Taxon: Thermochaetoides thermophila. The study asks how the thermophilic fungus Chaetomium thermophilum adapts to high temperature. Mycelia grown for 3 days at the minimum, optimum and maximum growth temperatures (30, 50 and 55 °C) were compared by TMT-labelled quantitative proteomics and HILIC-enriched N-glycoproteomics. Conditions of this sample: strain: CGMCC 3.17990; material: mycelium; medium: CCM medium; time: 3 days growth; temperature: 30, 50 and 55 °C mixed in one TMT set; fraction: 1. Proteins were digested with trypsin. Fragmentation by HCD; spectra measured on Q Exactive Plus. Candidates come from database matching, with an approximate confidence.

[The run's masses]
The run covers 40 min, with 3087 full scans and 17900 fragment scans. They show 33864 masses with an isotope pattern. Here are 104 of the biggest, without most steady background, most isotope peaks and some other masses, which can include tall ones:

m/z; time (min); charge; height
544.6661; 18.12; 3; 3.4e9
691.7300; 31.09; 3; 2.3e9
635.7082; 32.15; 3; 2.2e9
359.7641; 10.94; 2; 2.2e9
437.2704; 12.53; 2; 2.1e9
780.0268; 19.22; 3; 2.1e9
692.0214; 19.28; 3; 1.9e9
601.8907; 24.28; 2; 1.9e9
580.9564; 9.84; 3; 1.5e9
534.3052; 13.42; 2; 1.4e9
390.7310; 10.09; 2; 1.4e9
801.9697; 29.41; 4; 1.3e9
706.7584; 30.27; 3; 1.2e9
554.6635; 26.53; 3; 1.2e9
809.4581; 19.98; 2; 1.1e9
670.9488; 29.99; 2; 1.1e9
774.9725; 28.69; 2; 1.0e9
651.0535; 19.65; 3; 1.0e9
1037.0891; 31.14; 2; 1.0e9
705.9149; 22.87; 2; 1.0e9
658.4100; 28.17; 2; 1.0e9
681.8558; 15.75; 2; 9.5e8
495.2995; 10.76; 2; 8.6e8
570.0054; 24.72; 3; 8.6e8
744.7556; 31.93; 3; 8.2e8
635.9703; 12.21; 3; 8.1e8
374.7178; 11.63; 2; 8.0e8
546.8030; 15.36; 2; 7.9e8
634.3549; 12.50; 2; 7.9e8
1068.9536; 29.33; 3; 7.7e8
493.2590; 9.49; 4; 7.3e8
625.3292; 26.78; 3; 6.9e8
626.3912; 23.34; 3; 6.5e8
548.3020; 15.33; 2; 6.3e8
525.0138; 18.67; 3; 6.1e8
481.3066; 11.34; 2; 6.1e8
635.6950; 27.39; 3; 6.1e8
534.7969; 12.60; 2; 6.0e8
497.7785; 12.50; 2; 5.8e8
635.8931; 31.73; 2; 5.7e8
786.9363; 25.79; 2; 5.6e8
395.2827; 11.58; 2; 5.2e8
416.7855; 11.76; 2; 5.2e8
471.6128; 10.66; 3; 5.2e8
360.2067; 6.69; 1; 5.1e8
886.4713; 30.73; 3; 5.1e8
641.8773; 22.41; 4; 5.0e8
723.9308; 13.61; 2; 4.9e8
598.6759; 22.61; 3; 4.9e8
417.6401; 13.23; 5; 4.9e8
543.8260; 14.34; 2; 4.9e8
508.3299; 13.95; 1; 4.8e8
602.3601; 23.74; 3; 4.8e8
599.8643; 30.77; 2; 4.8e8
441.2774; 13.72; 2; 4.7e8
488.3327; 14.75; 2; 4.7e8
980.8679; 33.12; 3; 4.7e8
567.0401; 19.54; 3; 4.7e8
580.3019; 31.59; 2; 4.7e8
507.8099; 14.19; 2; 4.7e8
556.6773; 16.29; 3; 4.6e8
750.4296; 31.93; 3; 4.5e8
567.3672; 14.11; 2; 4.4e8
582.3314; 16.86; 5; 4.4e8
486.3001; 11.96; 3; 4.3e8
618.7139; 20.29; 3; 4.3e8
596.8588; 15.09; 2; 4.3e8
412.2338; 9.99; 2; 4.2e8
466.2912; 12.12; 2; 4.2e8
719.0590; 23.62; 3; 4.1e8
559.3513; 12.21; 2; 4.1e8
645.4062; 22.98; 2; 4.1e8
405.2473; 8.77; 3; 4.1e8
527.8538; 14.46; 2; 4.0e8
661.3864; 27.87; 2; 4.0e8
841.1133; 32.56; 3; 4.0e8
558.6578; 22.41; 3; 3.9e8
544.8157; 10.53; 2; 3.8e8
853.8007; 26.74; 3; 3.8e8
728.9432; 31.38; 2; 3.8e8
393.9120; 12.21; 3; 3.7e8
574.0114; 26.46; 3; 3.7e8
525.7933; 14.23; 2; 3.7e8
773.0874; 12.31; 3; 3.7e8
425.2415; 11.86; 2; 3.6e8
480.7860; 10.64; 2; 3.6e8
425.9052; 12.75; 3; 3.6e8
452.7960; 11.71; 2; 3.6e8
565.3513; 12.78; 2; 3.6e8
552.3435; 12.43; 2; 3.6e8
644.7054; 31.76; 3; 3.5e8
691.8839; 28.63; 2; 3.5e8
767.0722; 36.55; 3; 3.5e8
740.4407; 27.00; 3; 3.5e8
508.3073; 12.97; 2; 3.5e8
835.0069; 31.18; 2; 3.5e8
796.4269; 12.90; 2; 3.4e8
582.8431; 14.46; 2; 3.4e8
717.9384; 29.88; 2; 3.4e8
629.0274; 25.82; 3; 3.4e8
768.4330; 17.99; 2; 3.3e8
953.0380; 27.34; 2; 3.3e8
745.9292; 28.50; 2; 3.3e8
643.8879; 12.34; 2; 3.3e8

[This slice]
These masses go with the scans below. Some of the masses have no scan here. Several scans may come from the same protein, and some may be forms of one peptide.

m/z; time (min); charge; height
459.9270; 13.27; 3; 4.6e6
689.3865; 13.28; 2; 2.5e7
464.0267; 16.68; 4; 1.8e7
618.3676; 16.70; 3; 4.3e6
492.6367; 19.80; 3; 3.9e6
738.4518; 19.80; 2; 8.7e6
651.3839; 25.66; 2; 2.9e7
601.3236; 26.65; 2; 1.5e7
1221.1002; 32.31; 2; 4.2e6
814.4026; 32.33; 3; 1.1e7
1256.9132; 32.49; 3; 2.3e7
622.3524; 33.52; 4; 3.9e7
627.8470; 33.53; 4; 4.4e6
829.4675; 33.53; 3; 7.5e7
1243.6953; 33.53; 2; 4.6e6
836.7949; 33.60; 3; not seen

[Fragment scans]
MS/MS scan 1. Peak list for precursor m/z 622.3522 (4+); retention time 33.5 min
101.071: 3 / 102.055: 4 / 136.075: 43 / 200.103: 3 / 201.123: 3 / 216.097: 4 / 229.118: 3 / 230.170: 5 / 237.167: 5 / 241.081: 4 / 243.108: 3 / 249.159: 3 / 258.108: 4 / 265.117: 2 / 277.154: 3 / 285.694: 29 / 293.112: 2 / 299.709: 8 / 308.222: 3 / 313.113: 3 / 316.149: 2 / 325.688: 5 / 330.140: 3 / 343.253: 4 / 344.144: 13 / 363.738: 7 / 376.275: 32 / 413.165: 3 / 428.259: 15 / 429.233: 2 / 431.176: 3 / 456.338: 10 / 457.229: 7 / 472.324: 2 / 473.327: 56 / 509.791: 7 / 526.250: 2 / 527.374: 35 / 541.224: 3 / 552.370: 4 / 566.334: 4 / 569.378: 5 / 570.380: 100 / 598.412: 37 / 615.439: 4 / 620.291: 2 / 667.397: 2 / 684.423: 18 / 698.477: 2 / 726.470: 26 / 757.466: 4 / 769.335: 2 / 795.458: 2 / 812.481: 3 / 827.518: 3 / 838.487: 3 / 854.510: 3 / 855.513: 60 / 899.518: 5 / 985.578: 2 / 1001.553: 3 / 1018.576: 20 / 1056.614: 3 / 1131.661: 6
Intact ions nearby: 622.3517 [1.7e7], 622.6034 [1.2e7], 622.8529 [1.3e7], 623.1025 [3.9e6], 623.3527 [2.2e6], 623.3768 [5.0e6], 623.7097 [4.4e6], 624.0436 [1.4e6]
What each peak is: y1 = 376.275, y2 = 473.327, y2++ = 237.167, y3 = 570.380, y3++ = 285.694, y4 = 684.423, y5 = 812.481, y6 = 899.518, b1 = 343.253, b2 = 456.338, b3 = 527.374, b4 = 598.412, b5 = 726.470, b6 = 855.513, b7 = 1018.576, b8 = 1131.661, y3-H2O = 552.370, y4-NH3 = 667.397, y5-NH3 = 795.458, b6-NH3 = 838.487, b7-NH3 = 1001.553, a5 = 698.477, a6 = 827.518, internal AQ = 200.103, internal LS = 201.123, internal SQ = 216.097, internal LD = 229.118, internal QN = 243.108, internal YL-CO = 249.159, internal QE = 258.108, internal EY-CO = 265.117, internal YL = 277.154, internal EY = 293.112, internal DLS = 316.149, internal SQN = 330.140, internal LDD = 344.144, internal DDLS = 431.176, internal LLDD = 457.229, immonium Q = 101.071, immonium E = 102.055, immonium Y = 136.075, tag ion = 230.170
Best candidate: (tmt)-IIAAQEYLLDDLSQNPPK(tmt) (prob. 0.99)
From: Uncharacterized protein (CTHT_0045800, G0S9G5, Chaetomium thermophilum)

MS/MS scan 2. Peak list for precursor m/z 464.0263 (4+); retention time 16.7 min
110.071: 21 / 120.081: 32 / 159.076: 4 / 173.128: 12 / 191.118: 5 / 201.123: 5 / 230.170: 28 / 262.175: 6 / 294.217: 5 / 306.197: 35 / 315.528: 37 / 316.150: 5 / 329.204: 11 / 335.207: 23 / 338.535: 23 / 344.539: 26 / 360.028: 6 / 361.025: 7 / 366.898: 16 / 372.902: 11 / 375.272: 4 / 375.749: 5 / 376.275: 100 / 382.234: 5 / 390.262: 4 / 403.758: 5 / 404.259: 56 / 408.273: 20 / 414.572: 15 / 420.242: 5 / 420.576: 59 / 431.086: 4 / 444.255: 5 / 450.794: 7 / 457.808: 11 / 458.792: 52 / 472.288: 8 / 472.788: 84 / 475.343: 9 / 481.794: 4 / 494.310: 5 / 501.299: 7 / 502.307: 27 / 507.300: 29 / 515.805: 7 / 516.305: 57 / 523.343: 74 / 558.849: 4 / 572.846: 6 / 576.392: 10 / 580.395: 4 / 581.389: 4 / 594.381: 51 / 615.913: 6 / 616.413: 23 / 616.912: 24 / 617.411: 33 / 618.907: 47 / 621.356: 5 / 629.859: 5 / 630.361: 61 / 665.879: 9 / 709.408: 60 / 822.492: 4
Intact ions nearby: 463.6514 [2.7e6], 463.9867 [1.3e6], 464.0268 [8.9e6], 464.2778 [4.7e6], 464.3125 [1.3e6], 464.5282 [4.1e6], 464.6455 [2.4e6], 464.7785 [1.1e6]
What each peak is: y1 = 376.275, y2 = 523.343, y2++ = 262.175, y3 = 594.381, y4 = 709.408, y5 = 822.492, b1++ = 294.217, b2++ = 375.749, b3++ = 404.259, b4++ = 472.788, b4+++ = 315.528, b5++ = 516.305, b5+++ = 344.539, b6++ = 572.846, b6+++ = 382.234, b7++ = 630.361, b7+++ = 420.576, b8++ = 665.879, b8+++ = 444.255, b5-H2O++ = 507.300, b7-H2O++ = 621.356, internal SL-CO = 173.128, internal SL = 201.123, internal SLD = 316.150, immonium H = 110.071, immonium F = 120.081, tag ion = 230.170
Best candidate: (tmt)-K(tmt)YGHSLDAFK(tmt) (prob. 0.99)
From: Eukaryotic translation initiation factor 2 subunit alpha (CTHT_0032740, G0S597, Chaetomium thermophilum)

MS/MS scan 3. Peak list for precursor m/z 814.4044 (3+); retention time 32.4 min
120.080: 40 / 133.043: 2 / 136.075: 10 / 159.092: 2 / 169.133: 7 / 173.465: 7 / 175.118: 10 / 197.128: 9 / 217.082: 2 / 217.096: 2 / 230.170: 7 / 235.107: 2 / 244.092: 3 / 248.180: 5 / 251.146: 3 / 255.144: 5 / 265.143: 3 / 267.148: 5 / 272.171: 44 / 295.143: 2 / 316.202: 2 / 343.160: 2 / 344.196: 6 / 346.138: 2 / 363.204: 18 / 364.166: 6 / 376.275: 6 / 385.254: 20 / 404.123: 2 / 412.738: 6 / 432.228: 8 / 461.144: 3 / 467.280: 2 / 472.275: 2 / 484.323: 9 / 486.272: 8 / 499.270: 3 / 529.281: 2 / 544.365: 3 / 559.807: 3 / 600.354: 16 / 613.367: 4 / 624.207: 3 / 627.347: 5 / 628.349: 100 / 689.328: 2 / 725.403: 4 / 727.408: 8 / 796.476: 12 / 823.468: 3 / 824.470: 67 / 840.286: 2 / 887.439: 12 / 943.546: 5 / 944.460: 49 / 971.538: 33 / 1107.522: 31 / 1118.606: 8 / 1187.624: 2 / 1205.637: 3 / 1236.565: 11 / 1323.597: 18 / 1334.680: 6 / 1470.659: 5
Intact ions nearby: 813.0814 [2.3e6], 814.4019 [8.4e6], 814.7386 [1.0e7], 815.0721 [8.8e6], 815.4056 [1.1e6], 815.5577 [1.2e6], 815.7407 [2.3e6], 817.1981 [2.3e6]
What each peak is: y1 = 175.118, y2 = 272.171, y3 = 385.254, y4 = 484.323, y5 = 613.367, y6 = 727.408, y7 = 887.439, y8 = 944.460, y9 = 1107.522, y10 = 1236.565, y11 = 1323.597, y12 = 1470.659, b2 = 432.228, b3 = 529.281, b4 = 628.349, b5 = 725.403, b6 = 824.470, b7 = 971.538, b8 = 1118.606, b9 = 1205.637, b10 = 1334.680, y2-NH3 = 255.144, b9-H2O = 1187.624, a4 = 600.354, a6 = 796.476, a7 = 943.546, internal PV-CO = 169.133, internal PV = 197.128, internal SE = 217.082, internal FS-H2O = 217.096, internal FS = 235.107, internal NE = 244.092, internal FF-CO = 267.148, internal FF = 295.143, internal NEV = 343.160, internal PVF = 344.196, internal C(cam)NE = 404.123, internal GC(cam)NE = 461.144, immonium F = 120.080, immonium C(cam) = 133.043, immonium Y = 136.075, tag ion = 230.170
Best candidate: (tmt)-DSPVPVFFSEYGC(cam)NEVLPR (prob. 0.99)
From: 1,3-beta-glucanosyltransferase (CTHT_0015980, G0S249, Chaetomium thermophilum)

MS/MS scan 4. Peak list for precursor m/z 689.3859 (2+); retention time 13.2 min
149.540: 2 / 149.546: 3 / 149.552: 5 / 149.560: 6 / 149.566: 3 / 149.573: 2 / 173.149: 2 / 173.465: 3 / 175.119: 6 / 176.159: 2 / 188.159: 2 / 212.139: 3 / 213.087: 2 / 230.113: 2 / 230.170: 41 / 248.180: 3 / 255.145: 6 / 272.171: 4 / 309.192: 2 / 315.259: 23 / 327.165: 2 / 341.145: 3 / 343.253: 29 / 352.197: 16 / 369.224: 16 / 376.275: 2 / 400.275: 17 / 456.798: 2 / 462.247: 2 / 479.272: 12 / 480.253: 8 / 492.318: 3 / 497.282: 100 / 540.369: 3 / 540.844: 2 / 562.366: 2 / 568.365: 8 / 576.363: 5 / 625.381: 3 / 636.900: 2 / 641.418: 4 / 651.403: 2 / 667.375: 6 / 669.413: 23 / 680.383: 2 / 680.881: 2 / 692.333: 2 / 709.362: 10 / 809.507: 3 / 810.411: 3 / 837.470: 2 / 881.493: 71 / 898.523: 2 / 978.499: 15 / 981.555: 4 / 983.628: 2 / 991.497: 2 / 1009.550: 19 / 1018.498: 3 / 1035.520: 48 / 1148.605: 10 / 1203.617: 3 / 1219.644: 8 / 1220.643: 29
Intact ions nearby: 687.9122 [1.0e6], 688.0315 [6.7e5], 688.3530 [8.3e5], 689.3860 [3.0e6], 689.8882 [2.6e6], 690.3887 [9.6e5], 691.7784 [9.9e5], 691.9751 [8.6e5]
What each peak is: y1 = 175.119, y2 = 272.171, y3 = 369.224, y4 = 497.282, y6 = 709.362, y7 = 810.411, y9 = 978.499, y10 = 1035.520, b1 = 343.253, b2 = 400.275, b4 = 568.365, b5 = 669.413, b7 = 881.493, b8 = 1009.550, y2-NH3 = 255.145, y3-NH3 = 352.197, y4-H2O = 479.272, y4-NH3 = 480.253, y6-NH3 = 692.333, y10-NH3 = 1018.498, b5-H2O = 651.403, a1 = 315.259, a4 = 540.369, a5 = 641.418, a8 = 981.555, prec-H2O++ = 680.383, internal PD = 213.087, internal GPAT = 327.165, internal PDQ = 341.145, tag ion = 230.170, prec-H2O++ isotope = 680.881
Best candidate: (tmt)-IGPATPDQPPR (prob. 0.99)
From: Uncharacterized protein (CTHT_0045800, G0S9G5, Chaetomium thermophilum)

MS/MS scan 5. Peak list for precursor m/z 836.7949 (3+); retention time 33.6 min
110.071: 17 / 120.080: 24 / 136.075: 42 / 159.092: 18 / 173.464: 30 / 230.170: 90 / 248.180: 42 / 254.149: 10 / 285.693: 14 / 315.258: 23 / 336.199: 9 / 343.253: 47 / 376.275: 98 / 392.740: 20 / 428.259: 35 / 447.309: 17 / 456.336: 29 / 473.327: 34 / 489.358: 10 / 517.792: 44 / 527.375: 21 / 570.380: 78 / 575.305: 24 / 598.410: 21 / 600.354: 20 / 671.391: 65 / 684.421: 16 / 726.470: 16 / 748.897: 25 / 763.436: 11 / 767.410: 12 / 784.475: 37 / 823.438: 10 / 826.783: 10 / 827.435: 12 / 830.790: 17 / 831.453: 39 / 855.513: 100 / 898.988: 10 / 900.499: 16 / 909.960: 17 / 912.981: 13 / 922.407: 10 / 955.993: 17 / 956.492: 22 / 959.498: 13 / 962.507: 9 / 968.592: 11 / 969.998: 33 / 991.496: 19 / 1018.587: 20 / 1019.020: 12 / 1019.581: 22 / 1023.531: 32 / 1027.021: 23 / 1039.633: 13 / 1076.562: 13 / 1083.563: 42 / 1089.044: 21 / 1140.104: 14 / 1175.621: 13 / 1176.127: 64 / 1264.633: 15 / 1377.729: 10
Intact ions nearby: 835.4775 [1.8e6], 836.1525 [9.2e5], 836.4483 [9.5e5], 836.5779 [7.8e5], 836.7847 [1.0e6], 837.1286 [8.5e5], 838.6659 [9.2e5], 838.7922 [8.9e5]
Against scan 1, the neutral mass is about 21.98 Da heavier. Recurring here: that scan's b4, b5, b6, y1, y2, y3, y3++ and y4.
What each peak is: y1 = 376.275, y2 = 473.327, y3 = 570.380, y3++ = 285.693, y4 = 684.421, y8++ = 575.305, y9 = 1264.633, y10 = 1377.729, y12++ = 827.435, y14++ = 955.993, y15++ = 991.496, y16++ = 1027.021, y17++ = 1083.563, b1 = 343.253, b2 = 456.336, b3 = 527.375, b4 = 598.410, b5 = 726.470, b6 = 855.513, a1 = 315.258, prec-H2O+++ = 830.790, immonium Y = 136.075, tag ion = 230.170, y14++ isotope = 956.492
Best candidate: (tmt)-IIAAQEYLLDDLSQNPPK(tmt) plus a sodium ion in place of a proton (+21.982 Da), site not determined (prob. 0.90)
From: Uncharacterized protein (CTHT_0045800, G0S9G5, Chaetomium thermophilum)

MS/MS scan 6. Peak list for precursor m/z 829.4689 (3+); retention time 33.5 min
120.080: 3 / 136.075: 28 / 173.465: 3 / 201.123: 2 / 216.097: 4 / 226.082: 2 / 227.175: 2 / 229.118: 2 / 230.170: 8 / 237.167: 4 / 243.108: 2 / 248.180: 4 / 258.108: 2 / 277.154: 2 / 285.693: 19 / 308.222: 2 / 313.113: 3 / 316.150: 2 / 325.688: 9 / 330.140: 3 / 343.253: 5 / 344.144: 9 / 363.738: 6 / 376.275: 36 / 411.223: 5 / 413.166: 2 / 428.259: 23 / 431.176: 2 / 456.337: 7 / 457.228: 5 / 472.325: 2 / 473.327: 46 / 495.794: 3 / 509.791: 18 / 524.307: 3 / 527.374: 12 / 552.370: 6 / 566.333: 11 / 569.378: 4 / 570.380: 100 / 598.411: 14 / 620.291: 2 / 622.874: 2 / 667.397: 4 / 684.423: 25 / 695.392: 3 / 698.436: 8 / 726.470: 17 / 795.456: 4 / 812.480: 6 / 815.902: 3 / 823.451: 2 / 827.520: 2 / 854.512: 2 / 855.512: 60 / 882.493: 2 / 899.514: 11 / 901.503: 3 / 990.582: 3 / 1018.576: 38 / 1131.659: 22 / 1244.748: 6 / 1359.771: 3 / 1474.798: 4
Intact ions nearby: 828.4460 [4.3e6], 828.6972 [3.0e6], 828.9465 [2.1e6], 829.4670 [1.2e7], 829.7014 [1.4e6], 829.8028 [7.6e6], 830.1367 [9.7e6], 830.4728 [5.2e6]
Same neutral mass as scan 1, in a different charge state and at about the same time. Shared peaks include scan 1's y1, y2, y2++, y3, y3++, y4, y5 and y6.
What each peak is: y1 = 376.275, y2 = 473.327, y2++ = 237.167, y3 = 570.380, y3++ = 285.693, y4 = 684.423, y5 = 812.480, y6 = 899.514, b1 = 343.253, b2 = 456.337, b3 = 527.374, b4 = 598.411, b5 = 726.470, b6 = 855.512, b7 = 1018.576, b8 = 1131.659, b9 = 1244.748, b10 = 1359.771, b11 = 1474.798, y3-H2O = 552.370, y4-NH3 = 667.397, y5-NH3 = 795.456, y6-NH3 = 882.493, a6 = 827.520, a7 = 990.582, internal LS = 201.123, internal SQ = 216.097, internal LL = 227.175, internal LD = 229.118, internal QN = 243.108, internal QE = 258.108, internal YL = 277.154, internal DLS = 316.150, internal SQN = 330.140, internal LDD = 344.144, internal DDLS = 431.176, internal LLDD = 457.228, immonium Y = 136.075, tag ion = 230.170
Best candidate: (tmt)-IIAAQEYLLDDLSQNPPK(tmt) (prob. 0.99)
From: Uncharacterized protein (CTHT_0045800, G0S9G5, Chaetomium thermophilum)

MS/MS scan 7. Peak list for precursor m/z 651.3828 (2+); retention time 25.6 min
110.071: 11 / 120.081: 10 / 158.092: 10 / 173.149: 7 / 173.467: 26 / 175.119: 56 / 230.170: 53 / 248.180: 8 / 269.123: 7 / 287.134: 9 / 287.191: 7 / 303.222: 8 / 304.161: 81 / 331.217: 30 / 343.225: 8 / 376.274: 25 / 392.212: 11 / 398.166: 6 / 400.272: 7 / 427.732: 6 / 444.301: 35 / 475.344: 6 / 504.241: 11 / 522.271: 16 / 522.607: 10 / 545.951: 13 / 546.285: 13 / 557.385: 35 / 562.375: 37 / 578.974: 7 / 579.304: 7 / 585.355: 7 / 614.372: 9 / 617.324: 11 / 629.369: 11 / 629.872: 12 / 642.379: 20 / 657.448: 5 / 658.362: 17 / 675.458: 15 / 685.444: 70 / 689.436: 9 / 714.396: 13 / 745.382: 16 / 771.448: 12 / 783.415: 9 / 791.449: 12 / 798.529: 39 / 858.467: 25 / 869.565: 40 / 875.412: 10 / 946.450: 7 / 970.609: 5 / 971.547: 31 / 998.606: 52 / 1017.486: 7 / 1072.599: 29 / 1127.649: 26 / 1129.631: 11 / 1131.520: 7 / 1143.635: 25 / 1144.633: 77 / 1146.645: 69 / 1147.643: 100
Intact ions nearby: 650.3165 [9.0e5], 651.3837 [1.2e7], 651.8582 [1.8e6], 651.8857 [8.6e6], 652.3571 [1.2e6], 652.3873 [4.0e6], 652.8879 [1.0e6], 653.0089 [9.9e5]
What each peak is: y1 = 175.119, y2 = 304.161, y4 = 504.241, y5 = 617.324, y6 = 745.382, y7 = 858.467, y8 = 971.547, b1 = 331.217, b2 = 444.301, b3 = 557.385, b4 = 685.444, b5 = 798.529, b6 = 869.565, b7 = 998.606, b8 = 1127.649, y1-NH3 = 158.092, y2-NH3 = 287.134, a1 = 303.222, a4 = 657.448, a7 = 970.609, prec-H2O++ = 642.379, tag ion = 230.170
Best candidate: (tmt)-TLLQIAEER (prob. 0.99)
From: Deacetylase-like protein (CTHT_0071730, G0SFQ5, Chaetomium thermophilum)

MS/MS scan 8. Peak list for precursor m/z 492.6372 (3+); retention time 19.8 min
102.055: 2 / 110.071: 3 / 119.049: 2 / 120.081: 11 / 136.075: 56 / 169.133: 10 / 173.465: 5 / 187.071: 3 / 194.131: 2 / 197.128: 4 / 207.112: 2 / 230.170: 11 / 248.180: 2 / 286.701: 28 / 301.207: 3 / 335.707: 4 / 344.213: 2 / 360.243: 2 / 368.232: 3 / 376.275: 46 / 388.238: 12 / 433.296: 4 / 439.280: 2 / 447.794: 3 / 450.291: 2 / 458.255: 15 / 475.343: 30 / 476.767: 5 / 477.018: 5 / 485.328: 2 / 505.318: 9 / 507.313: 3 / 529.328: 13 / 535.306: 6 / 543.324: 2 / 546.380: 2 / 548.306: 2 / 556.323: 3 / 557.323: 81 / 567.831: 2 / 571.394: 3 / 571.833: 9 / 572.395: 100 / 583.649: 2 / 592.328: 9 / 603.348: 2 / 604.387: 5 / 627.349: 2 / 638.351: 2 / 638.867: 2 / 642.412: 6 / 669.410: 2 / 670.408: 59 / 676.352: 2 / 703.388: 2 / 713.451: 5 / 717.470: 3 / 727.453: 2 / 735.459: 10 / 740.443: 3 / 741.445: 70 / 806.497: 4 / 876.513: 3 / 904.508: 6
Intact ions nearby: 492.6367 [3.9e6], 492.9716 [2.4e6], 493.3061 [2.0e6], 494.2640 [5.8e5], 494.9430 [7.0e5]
What each peak is: y1 = 376.275, y2 = 475.343, y3 = 572.395, y3++ = 286.701, y4 = 735.459, y4++ = 368.232, y5 = 806.497, b1 = 344.213, b3 = 458.255, b4 = 557.323, b5 = 670.408, b6 = 741.445, b7 = 904.508, a4 = 529.328, a5 = 642.412, a6 = 713.451, a7 = 876.513, internal PV-CO = 169.133, internal PV = 197.128, immonium Y = 136.075, tag ion = 230.170
Best candidate: (tmt)-NGGVIAYPVK(tmt) (prob. 0.99)
From: Uncharacterized protein (CTHT_0045800, G0S9G5, Chaetomium thermophilum)

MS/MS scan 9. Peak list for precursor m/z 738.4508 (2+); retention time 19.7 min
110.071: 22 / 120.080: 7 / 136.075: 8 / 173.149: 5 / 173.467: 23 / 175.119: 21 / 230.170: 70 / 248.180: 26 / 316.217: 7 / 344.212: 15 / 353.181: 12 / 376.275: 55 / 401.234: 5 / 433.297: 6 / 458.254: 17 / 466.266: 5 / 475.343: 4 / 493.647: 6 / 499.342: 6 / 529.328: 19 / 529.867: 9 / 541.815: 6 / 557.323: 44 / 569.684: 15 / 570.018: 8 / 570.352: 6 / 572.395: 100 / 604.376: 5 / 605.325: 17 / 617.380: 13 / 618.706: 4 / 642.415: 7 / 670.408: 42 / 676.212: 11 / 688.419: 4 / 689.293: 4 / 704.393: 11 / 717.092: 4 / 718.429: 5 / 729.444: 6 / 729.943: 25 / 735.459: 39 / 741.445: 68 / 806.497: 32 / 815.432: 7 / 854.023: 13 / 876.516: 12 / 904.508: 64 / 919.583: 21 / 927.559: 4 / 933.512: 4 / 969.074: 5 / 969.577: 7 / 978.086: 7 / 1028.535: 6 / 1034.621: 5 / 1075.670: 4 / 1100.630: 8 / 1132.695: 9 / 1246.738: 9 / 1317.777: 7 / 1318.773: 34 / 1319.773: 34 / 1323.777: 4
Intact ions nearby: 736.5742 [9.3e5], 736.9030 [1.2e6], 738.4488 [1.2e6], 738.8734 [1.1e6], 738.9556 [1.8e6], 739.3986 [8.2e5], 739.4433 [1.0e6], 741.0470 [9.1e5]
The same neutral mass as scan 8, at another charge and at about the same time. Recurring here: scan 8's b5, b6, b7, y1, y2, y3, y4 and y5.
What each peak is: y1 = 376.275, y2 = 475.343, y3 = 572.395, y4 = 735.459, y5 = 806.497, y6 = 919.583, y8 = 1075.670, y9 = 1132.695, b1 = 344.212, b2 = 401.234, b3 = 458.254, b4 = 557.323, b5 = 670.408, b6 = 741.445, b7 = 904.508, b9 = 1100.630, y4-NH3 = 718.429, a1 = 316.217, a4 = 529.328, a5 = 642.415, a7 = 876.516, prec-H2O++ = 729.444, prec-NH3++ = 729.943, immonium Y = 136.075, tag ion = 230.170
Best candidate: (tmt)-NGGVIAYPVK(tmt) (prob. 0.99)
From: Uncharacterized protein (CTHT_0045800, G0S9G5, Chaetomium thermophilum)

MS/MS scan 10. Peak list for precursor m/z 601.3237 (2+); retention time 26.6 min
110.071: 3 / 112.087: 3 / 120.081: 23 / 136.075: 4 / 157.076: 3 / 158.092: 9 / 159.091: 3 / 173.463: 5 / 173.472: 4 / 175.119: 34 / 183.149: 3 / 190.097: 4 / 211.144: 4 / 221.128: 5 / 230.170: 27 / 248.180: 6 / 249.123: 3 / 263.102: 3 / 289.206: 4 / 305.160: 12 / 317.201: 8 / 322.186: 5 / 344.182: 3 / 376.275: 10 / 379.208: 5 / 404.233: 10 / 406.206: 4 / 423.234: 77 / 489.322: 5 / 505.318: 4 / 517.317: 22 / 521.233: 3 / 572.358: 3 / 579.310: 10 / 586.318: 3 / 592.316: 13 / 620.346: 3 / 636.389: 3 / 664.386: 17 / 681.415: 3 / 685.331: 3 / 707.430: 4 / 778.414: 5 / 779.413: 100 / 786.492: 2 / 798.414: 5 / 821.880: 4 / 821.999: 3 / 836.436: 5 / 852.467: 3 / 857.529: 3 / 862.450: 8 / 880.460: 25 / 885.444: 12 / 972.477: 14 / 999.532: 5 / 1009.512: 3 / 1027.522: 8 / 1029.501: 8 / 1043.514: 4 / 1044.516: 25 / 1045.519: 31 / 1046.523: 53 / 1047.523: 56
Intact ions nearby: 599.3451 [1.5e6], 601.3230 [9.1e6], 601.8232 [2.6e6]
What each peak is: y1 = 175.119, y2 = 322.186, y3 = 423.234, y5 = 685.331, y6 = 798.414, y7 = 885.444, b1 = 317.201, b2 = 404.233, b3 = 517.317, b4 = 664.386, b5 = 779.413, b6 = 880.460, b7 = 1027.522, y1-NH3 = 158.092, y2-NH3 = 305.160, y3-NH3 = 406.206, y4-NH3 = 521.233, b6-H2O = 862.450, b7-H2O = 1009.512, a1 = 289.206, a3 = 489.322, a4 = 636.389, a6 = 852.467, a7 = 999.532, prec-H2O++ = 592.316, internal TF-CO = 221.128, internal TF = 249.123, internal FD = 263.102, immonium R-NH3 = 112.087, immonium F = 120.081, tag ion = 230.170
Best candidate: (tmt)-SSLFDTFR (prob. 0.99)
From: 1,3-beta-glucanosyltransferase (CTHT_0015980, G0S249, Chaetomium thermophilum)

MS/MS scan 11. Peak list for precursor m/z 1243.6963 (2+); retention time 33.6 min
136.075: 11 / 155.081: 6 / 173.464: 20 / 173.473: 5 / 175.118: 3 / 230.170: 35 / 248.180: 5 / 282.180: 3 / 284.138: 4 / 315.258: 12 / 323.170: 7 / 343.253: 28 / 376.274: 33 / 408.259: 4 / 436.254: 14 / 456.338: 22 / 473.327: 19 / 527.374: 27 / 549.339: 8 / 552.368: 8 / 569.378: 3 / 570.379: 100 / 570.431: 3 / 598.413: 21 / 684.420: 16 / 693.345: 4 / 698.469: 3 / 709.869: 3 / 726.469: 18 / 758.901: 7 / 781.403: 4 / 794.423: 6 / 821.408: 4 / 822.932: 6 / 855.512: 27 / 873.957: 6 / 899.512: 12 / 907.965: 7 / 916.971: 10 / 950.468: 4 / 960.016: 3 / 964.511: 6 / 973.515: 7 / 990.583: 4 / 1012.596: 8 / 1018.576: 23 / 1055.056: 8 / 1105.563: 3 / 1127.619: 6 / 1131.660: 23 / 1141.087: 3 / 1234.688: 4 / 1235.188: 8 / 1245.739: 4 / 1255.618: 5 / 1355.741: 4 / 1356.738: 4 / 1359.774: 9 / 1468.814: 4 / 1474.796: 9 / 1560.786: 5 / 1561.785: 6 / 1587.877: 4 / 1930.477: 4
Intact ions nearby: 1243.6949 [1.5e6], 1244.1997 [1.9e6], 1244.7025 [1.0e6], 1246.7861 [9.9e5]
Same neutral mass as scan 1, in a different charge state and at about the same time. The peaks in common include that scan's b6, b7, b8, y1, y2, y3, y4 and y6.
What each peak is: y1 = 376.274, y2 = 473.327, y3 = 570.379, y4 = 684.420, y6 = 899.512, y7 = 1012.596, y8 = 1127.619, y10 = 1355.741, y11 = 1468.814, b1 = 343.253, b2 = 456.338, b3 = 527.374, b4 = 598.413, b5 = 726.469, b6 = 855.512, b7 = 1018.576, b8 = 1131.660, b10 = 1359.774, b11 = 1474.796, b12 = 1587.877, y3-H2O = 552.368, a1 = 315.258, a7 = 990.583, prec-H2O++ = 1234.688, prec-NH3++ = 1235.188, immonium Y = 136.075, tag ion = 230.170, y10 isotope = 1356.738
Best candidate: (tmt)-IIAAQEYLLDDLSQNPPK(tmt) (prob. 0.99)
From: Uncharacterized protein (CTHT_0045800, G0S9G5, Chaetomium thermophilum)

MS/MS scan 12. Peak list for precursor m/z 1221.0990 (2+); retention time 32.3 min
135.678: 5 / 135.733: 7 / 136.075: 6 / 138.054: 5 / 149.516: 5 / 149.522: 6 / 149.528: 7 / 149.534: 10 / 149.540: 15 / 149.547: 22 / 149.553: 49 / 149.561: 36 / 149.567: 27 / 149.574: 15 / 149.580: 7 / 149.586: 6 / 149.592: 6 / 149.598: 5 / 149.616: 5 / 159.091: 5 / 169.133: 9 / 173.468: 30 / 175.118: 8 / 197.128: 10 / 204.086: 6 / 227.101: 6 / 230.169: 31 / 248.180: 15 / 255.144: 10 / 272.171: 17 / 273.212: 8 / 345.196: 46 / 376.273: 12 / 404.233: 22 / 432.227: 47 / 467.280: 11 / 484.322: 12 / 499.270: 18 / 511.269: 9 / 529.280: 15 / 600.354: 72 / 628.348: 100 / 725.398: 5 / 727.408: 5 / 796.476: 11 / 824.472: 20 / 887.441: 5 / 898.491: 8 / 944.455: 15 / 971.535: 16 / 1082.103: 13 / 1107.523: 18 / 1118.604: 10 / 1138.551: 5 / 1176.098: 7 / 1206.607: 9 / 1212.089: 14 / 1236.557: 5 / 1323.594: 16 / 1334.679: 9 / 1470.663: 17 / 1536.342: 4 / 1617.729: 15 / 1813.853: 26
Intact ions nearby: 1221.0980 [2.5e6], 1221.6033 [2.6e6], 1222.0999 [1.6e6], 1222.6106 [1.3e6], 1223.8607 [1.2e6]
Same neutral mass as scan 3, at another charge and at about the same time. Recurring here: scan 3's y4, y6, y7, y8, y9, y10, y11 and y12.
What each peak is: y1 = 175.118, y2 = 272.171, y4 = 484.322, y6 = 727.408, y7 = 887.441, y8 = 944.455, y9 = 1107.523, y10 = 1236.557, y11 = 1323.594, y12 = 1470.663, y13 = 1617.729, y15 = 1813.853, b1 = 345.196, b2 = 432.227, b3 = 529.280, b4 = 628.348, b5 = 725.398, b6 = 824.472, b7 = 971.535, b8 = 1118.604, b10 = 1334.679, y2-NH3 = 255.144, b3-H2O = 511.269, a2 = 404.233, a4 = 600.354, a6 = 796.476, prec-H2O++ = 1212.089, internal PV-CO = 169.133, internal PV = 197.128, immonium Y = 136.075, tag ion = 230.169
Best candidate: (tmt)-DSPVPVFFSEYGC(cam)NEVLPR (prob. 0.99)
From: 1,3-beta-glucanosyltransferase (CTHT_0015980, G0S249, Chaetomium thermophilum)

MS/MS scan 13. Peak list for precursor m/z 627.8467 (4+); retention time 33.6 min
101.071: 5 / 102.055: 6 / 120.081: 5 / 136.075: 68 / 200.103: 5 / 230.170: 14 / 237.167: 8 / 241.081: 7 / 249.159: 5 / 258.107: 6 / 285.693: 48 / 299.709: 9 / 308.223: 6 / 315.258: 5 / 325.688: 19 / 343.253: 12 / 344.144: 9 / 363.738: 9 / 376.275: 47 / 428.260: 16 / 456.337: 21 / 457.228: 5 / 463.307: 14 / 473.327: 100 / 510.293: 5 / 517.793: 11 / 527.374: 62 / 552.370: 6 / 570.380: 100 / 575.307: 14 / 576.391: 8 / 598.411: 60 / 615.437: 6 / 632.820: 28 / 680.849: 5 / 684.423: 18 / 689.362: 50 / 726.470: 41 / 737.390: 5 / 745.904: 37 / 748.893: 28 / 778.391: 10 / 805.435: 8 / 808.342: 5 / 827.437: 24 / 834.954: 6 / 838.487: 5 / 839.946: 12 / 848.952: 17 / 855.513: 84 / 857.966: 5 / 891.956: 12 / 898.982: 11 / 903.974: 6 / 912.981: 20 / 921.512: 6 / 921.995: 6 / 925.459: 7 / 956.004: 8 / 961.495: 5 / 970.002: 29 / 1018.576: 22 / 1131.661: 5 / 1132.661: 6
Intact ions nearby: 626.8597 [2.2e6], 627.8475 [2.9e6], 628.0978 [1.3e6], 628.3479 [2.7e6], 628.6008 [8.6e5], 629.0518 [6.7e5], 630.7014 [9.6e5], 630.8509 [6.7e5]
What each peak is: no ion series assigned
Best candidate: no confident match

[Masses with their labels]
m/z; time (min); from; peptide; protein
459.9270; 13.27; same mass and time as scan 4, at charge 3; (tmt)-IGPATPDQPPR; Uncharacterized protein (G0S9G5)
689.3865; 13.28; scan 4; (tmt)-IGPATPDQPPR; Uncharacterized protein (G0S9G5)
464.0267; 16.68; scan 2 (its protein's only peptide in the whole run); (tmt)-K(tmt)YGHSLDAFK(tmt); Eukaryotic translation initiation factor 2 subunit alpha (G0S597) (rests on one peptide)
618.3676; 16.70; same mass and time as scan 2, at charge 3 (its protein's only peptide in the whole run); (tmt)-K(tmt)YGHSLDAFK(tmt); Eukaryotic translation initiation factor 2 subunit alpha (G0S597) (rests on one peptide)
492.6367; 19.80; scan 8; (tmt)-NGGVIAYPVK(tmt); Uncharacterized protein (G0S9G5)
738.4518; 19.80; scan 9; (tmt)-NGGVIAYPVK(tmt); Uncharacterized protein (G0S9G5)
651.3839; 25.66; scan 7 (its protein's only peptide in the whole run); (tmt)-TLLQIAEER; Deacetylase-like protein (G0SFQ5) (rests on one peptide)
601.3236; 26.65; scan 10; (tmt)-SSLFDTFR; 1,3-beta-glucanosyltransferase (G0S249)
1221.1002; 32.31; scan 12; (tmt)-DSPVPVFFSEYGC(cam)NEVLPR; 1,3-beta-glucanosyltransferase (G0S249)
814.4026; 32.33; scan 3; (tmt)-DSPVPVFFSEYGC(cam)NEVLPR; 1,3-beta-glucanosyltransferase (G0S249)
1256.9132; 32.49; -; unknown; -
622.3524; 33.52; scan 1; (tmt)-IIAAQEYLLDDLSQNPPK(tmt); Uncharacterized protein (G0S9G5)
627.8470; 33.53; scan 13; unknown; -
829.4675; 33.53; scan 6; (tmt)-IIAAQEYLLDDLSQNPPK(tmt); Uncharacterized protein (G0S9G5)
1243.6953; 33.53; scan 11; (tmt)-IIAAQEYLLDDLSQNPPK(tmt); Uncharacterized protein (G0S9G5)
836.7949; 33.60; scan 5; (tmt)-IIAAQEYLLDDLSQNPPK(tmt), carrying a sodium ion in place of a proton (+21.982 Da) at an undetermined site; Uncharacterized protein (G0S9G5)

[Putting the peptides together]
- Scans 1, 4, 5, 6, 8, 9 and 11: 3 peptides of Uncharacterized protein (CTHT_0045800, G0S9G5, Chaetomium thermophilum). These scans cover residues 19-29, 64-81 and 219-228 of its 321 residues.
- Scans 3, 10 and 12: 2 peptides of 1,3-beta-glucanosyltransferase (CTHT_0015980, G0S249, Chaetomium thermophilum). These scans cover residues 203-210 and 256-274 of its 482 residues.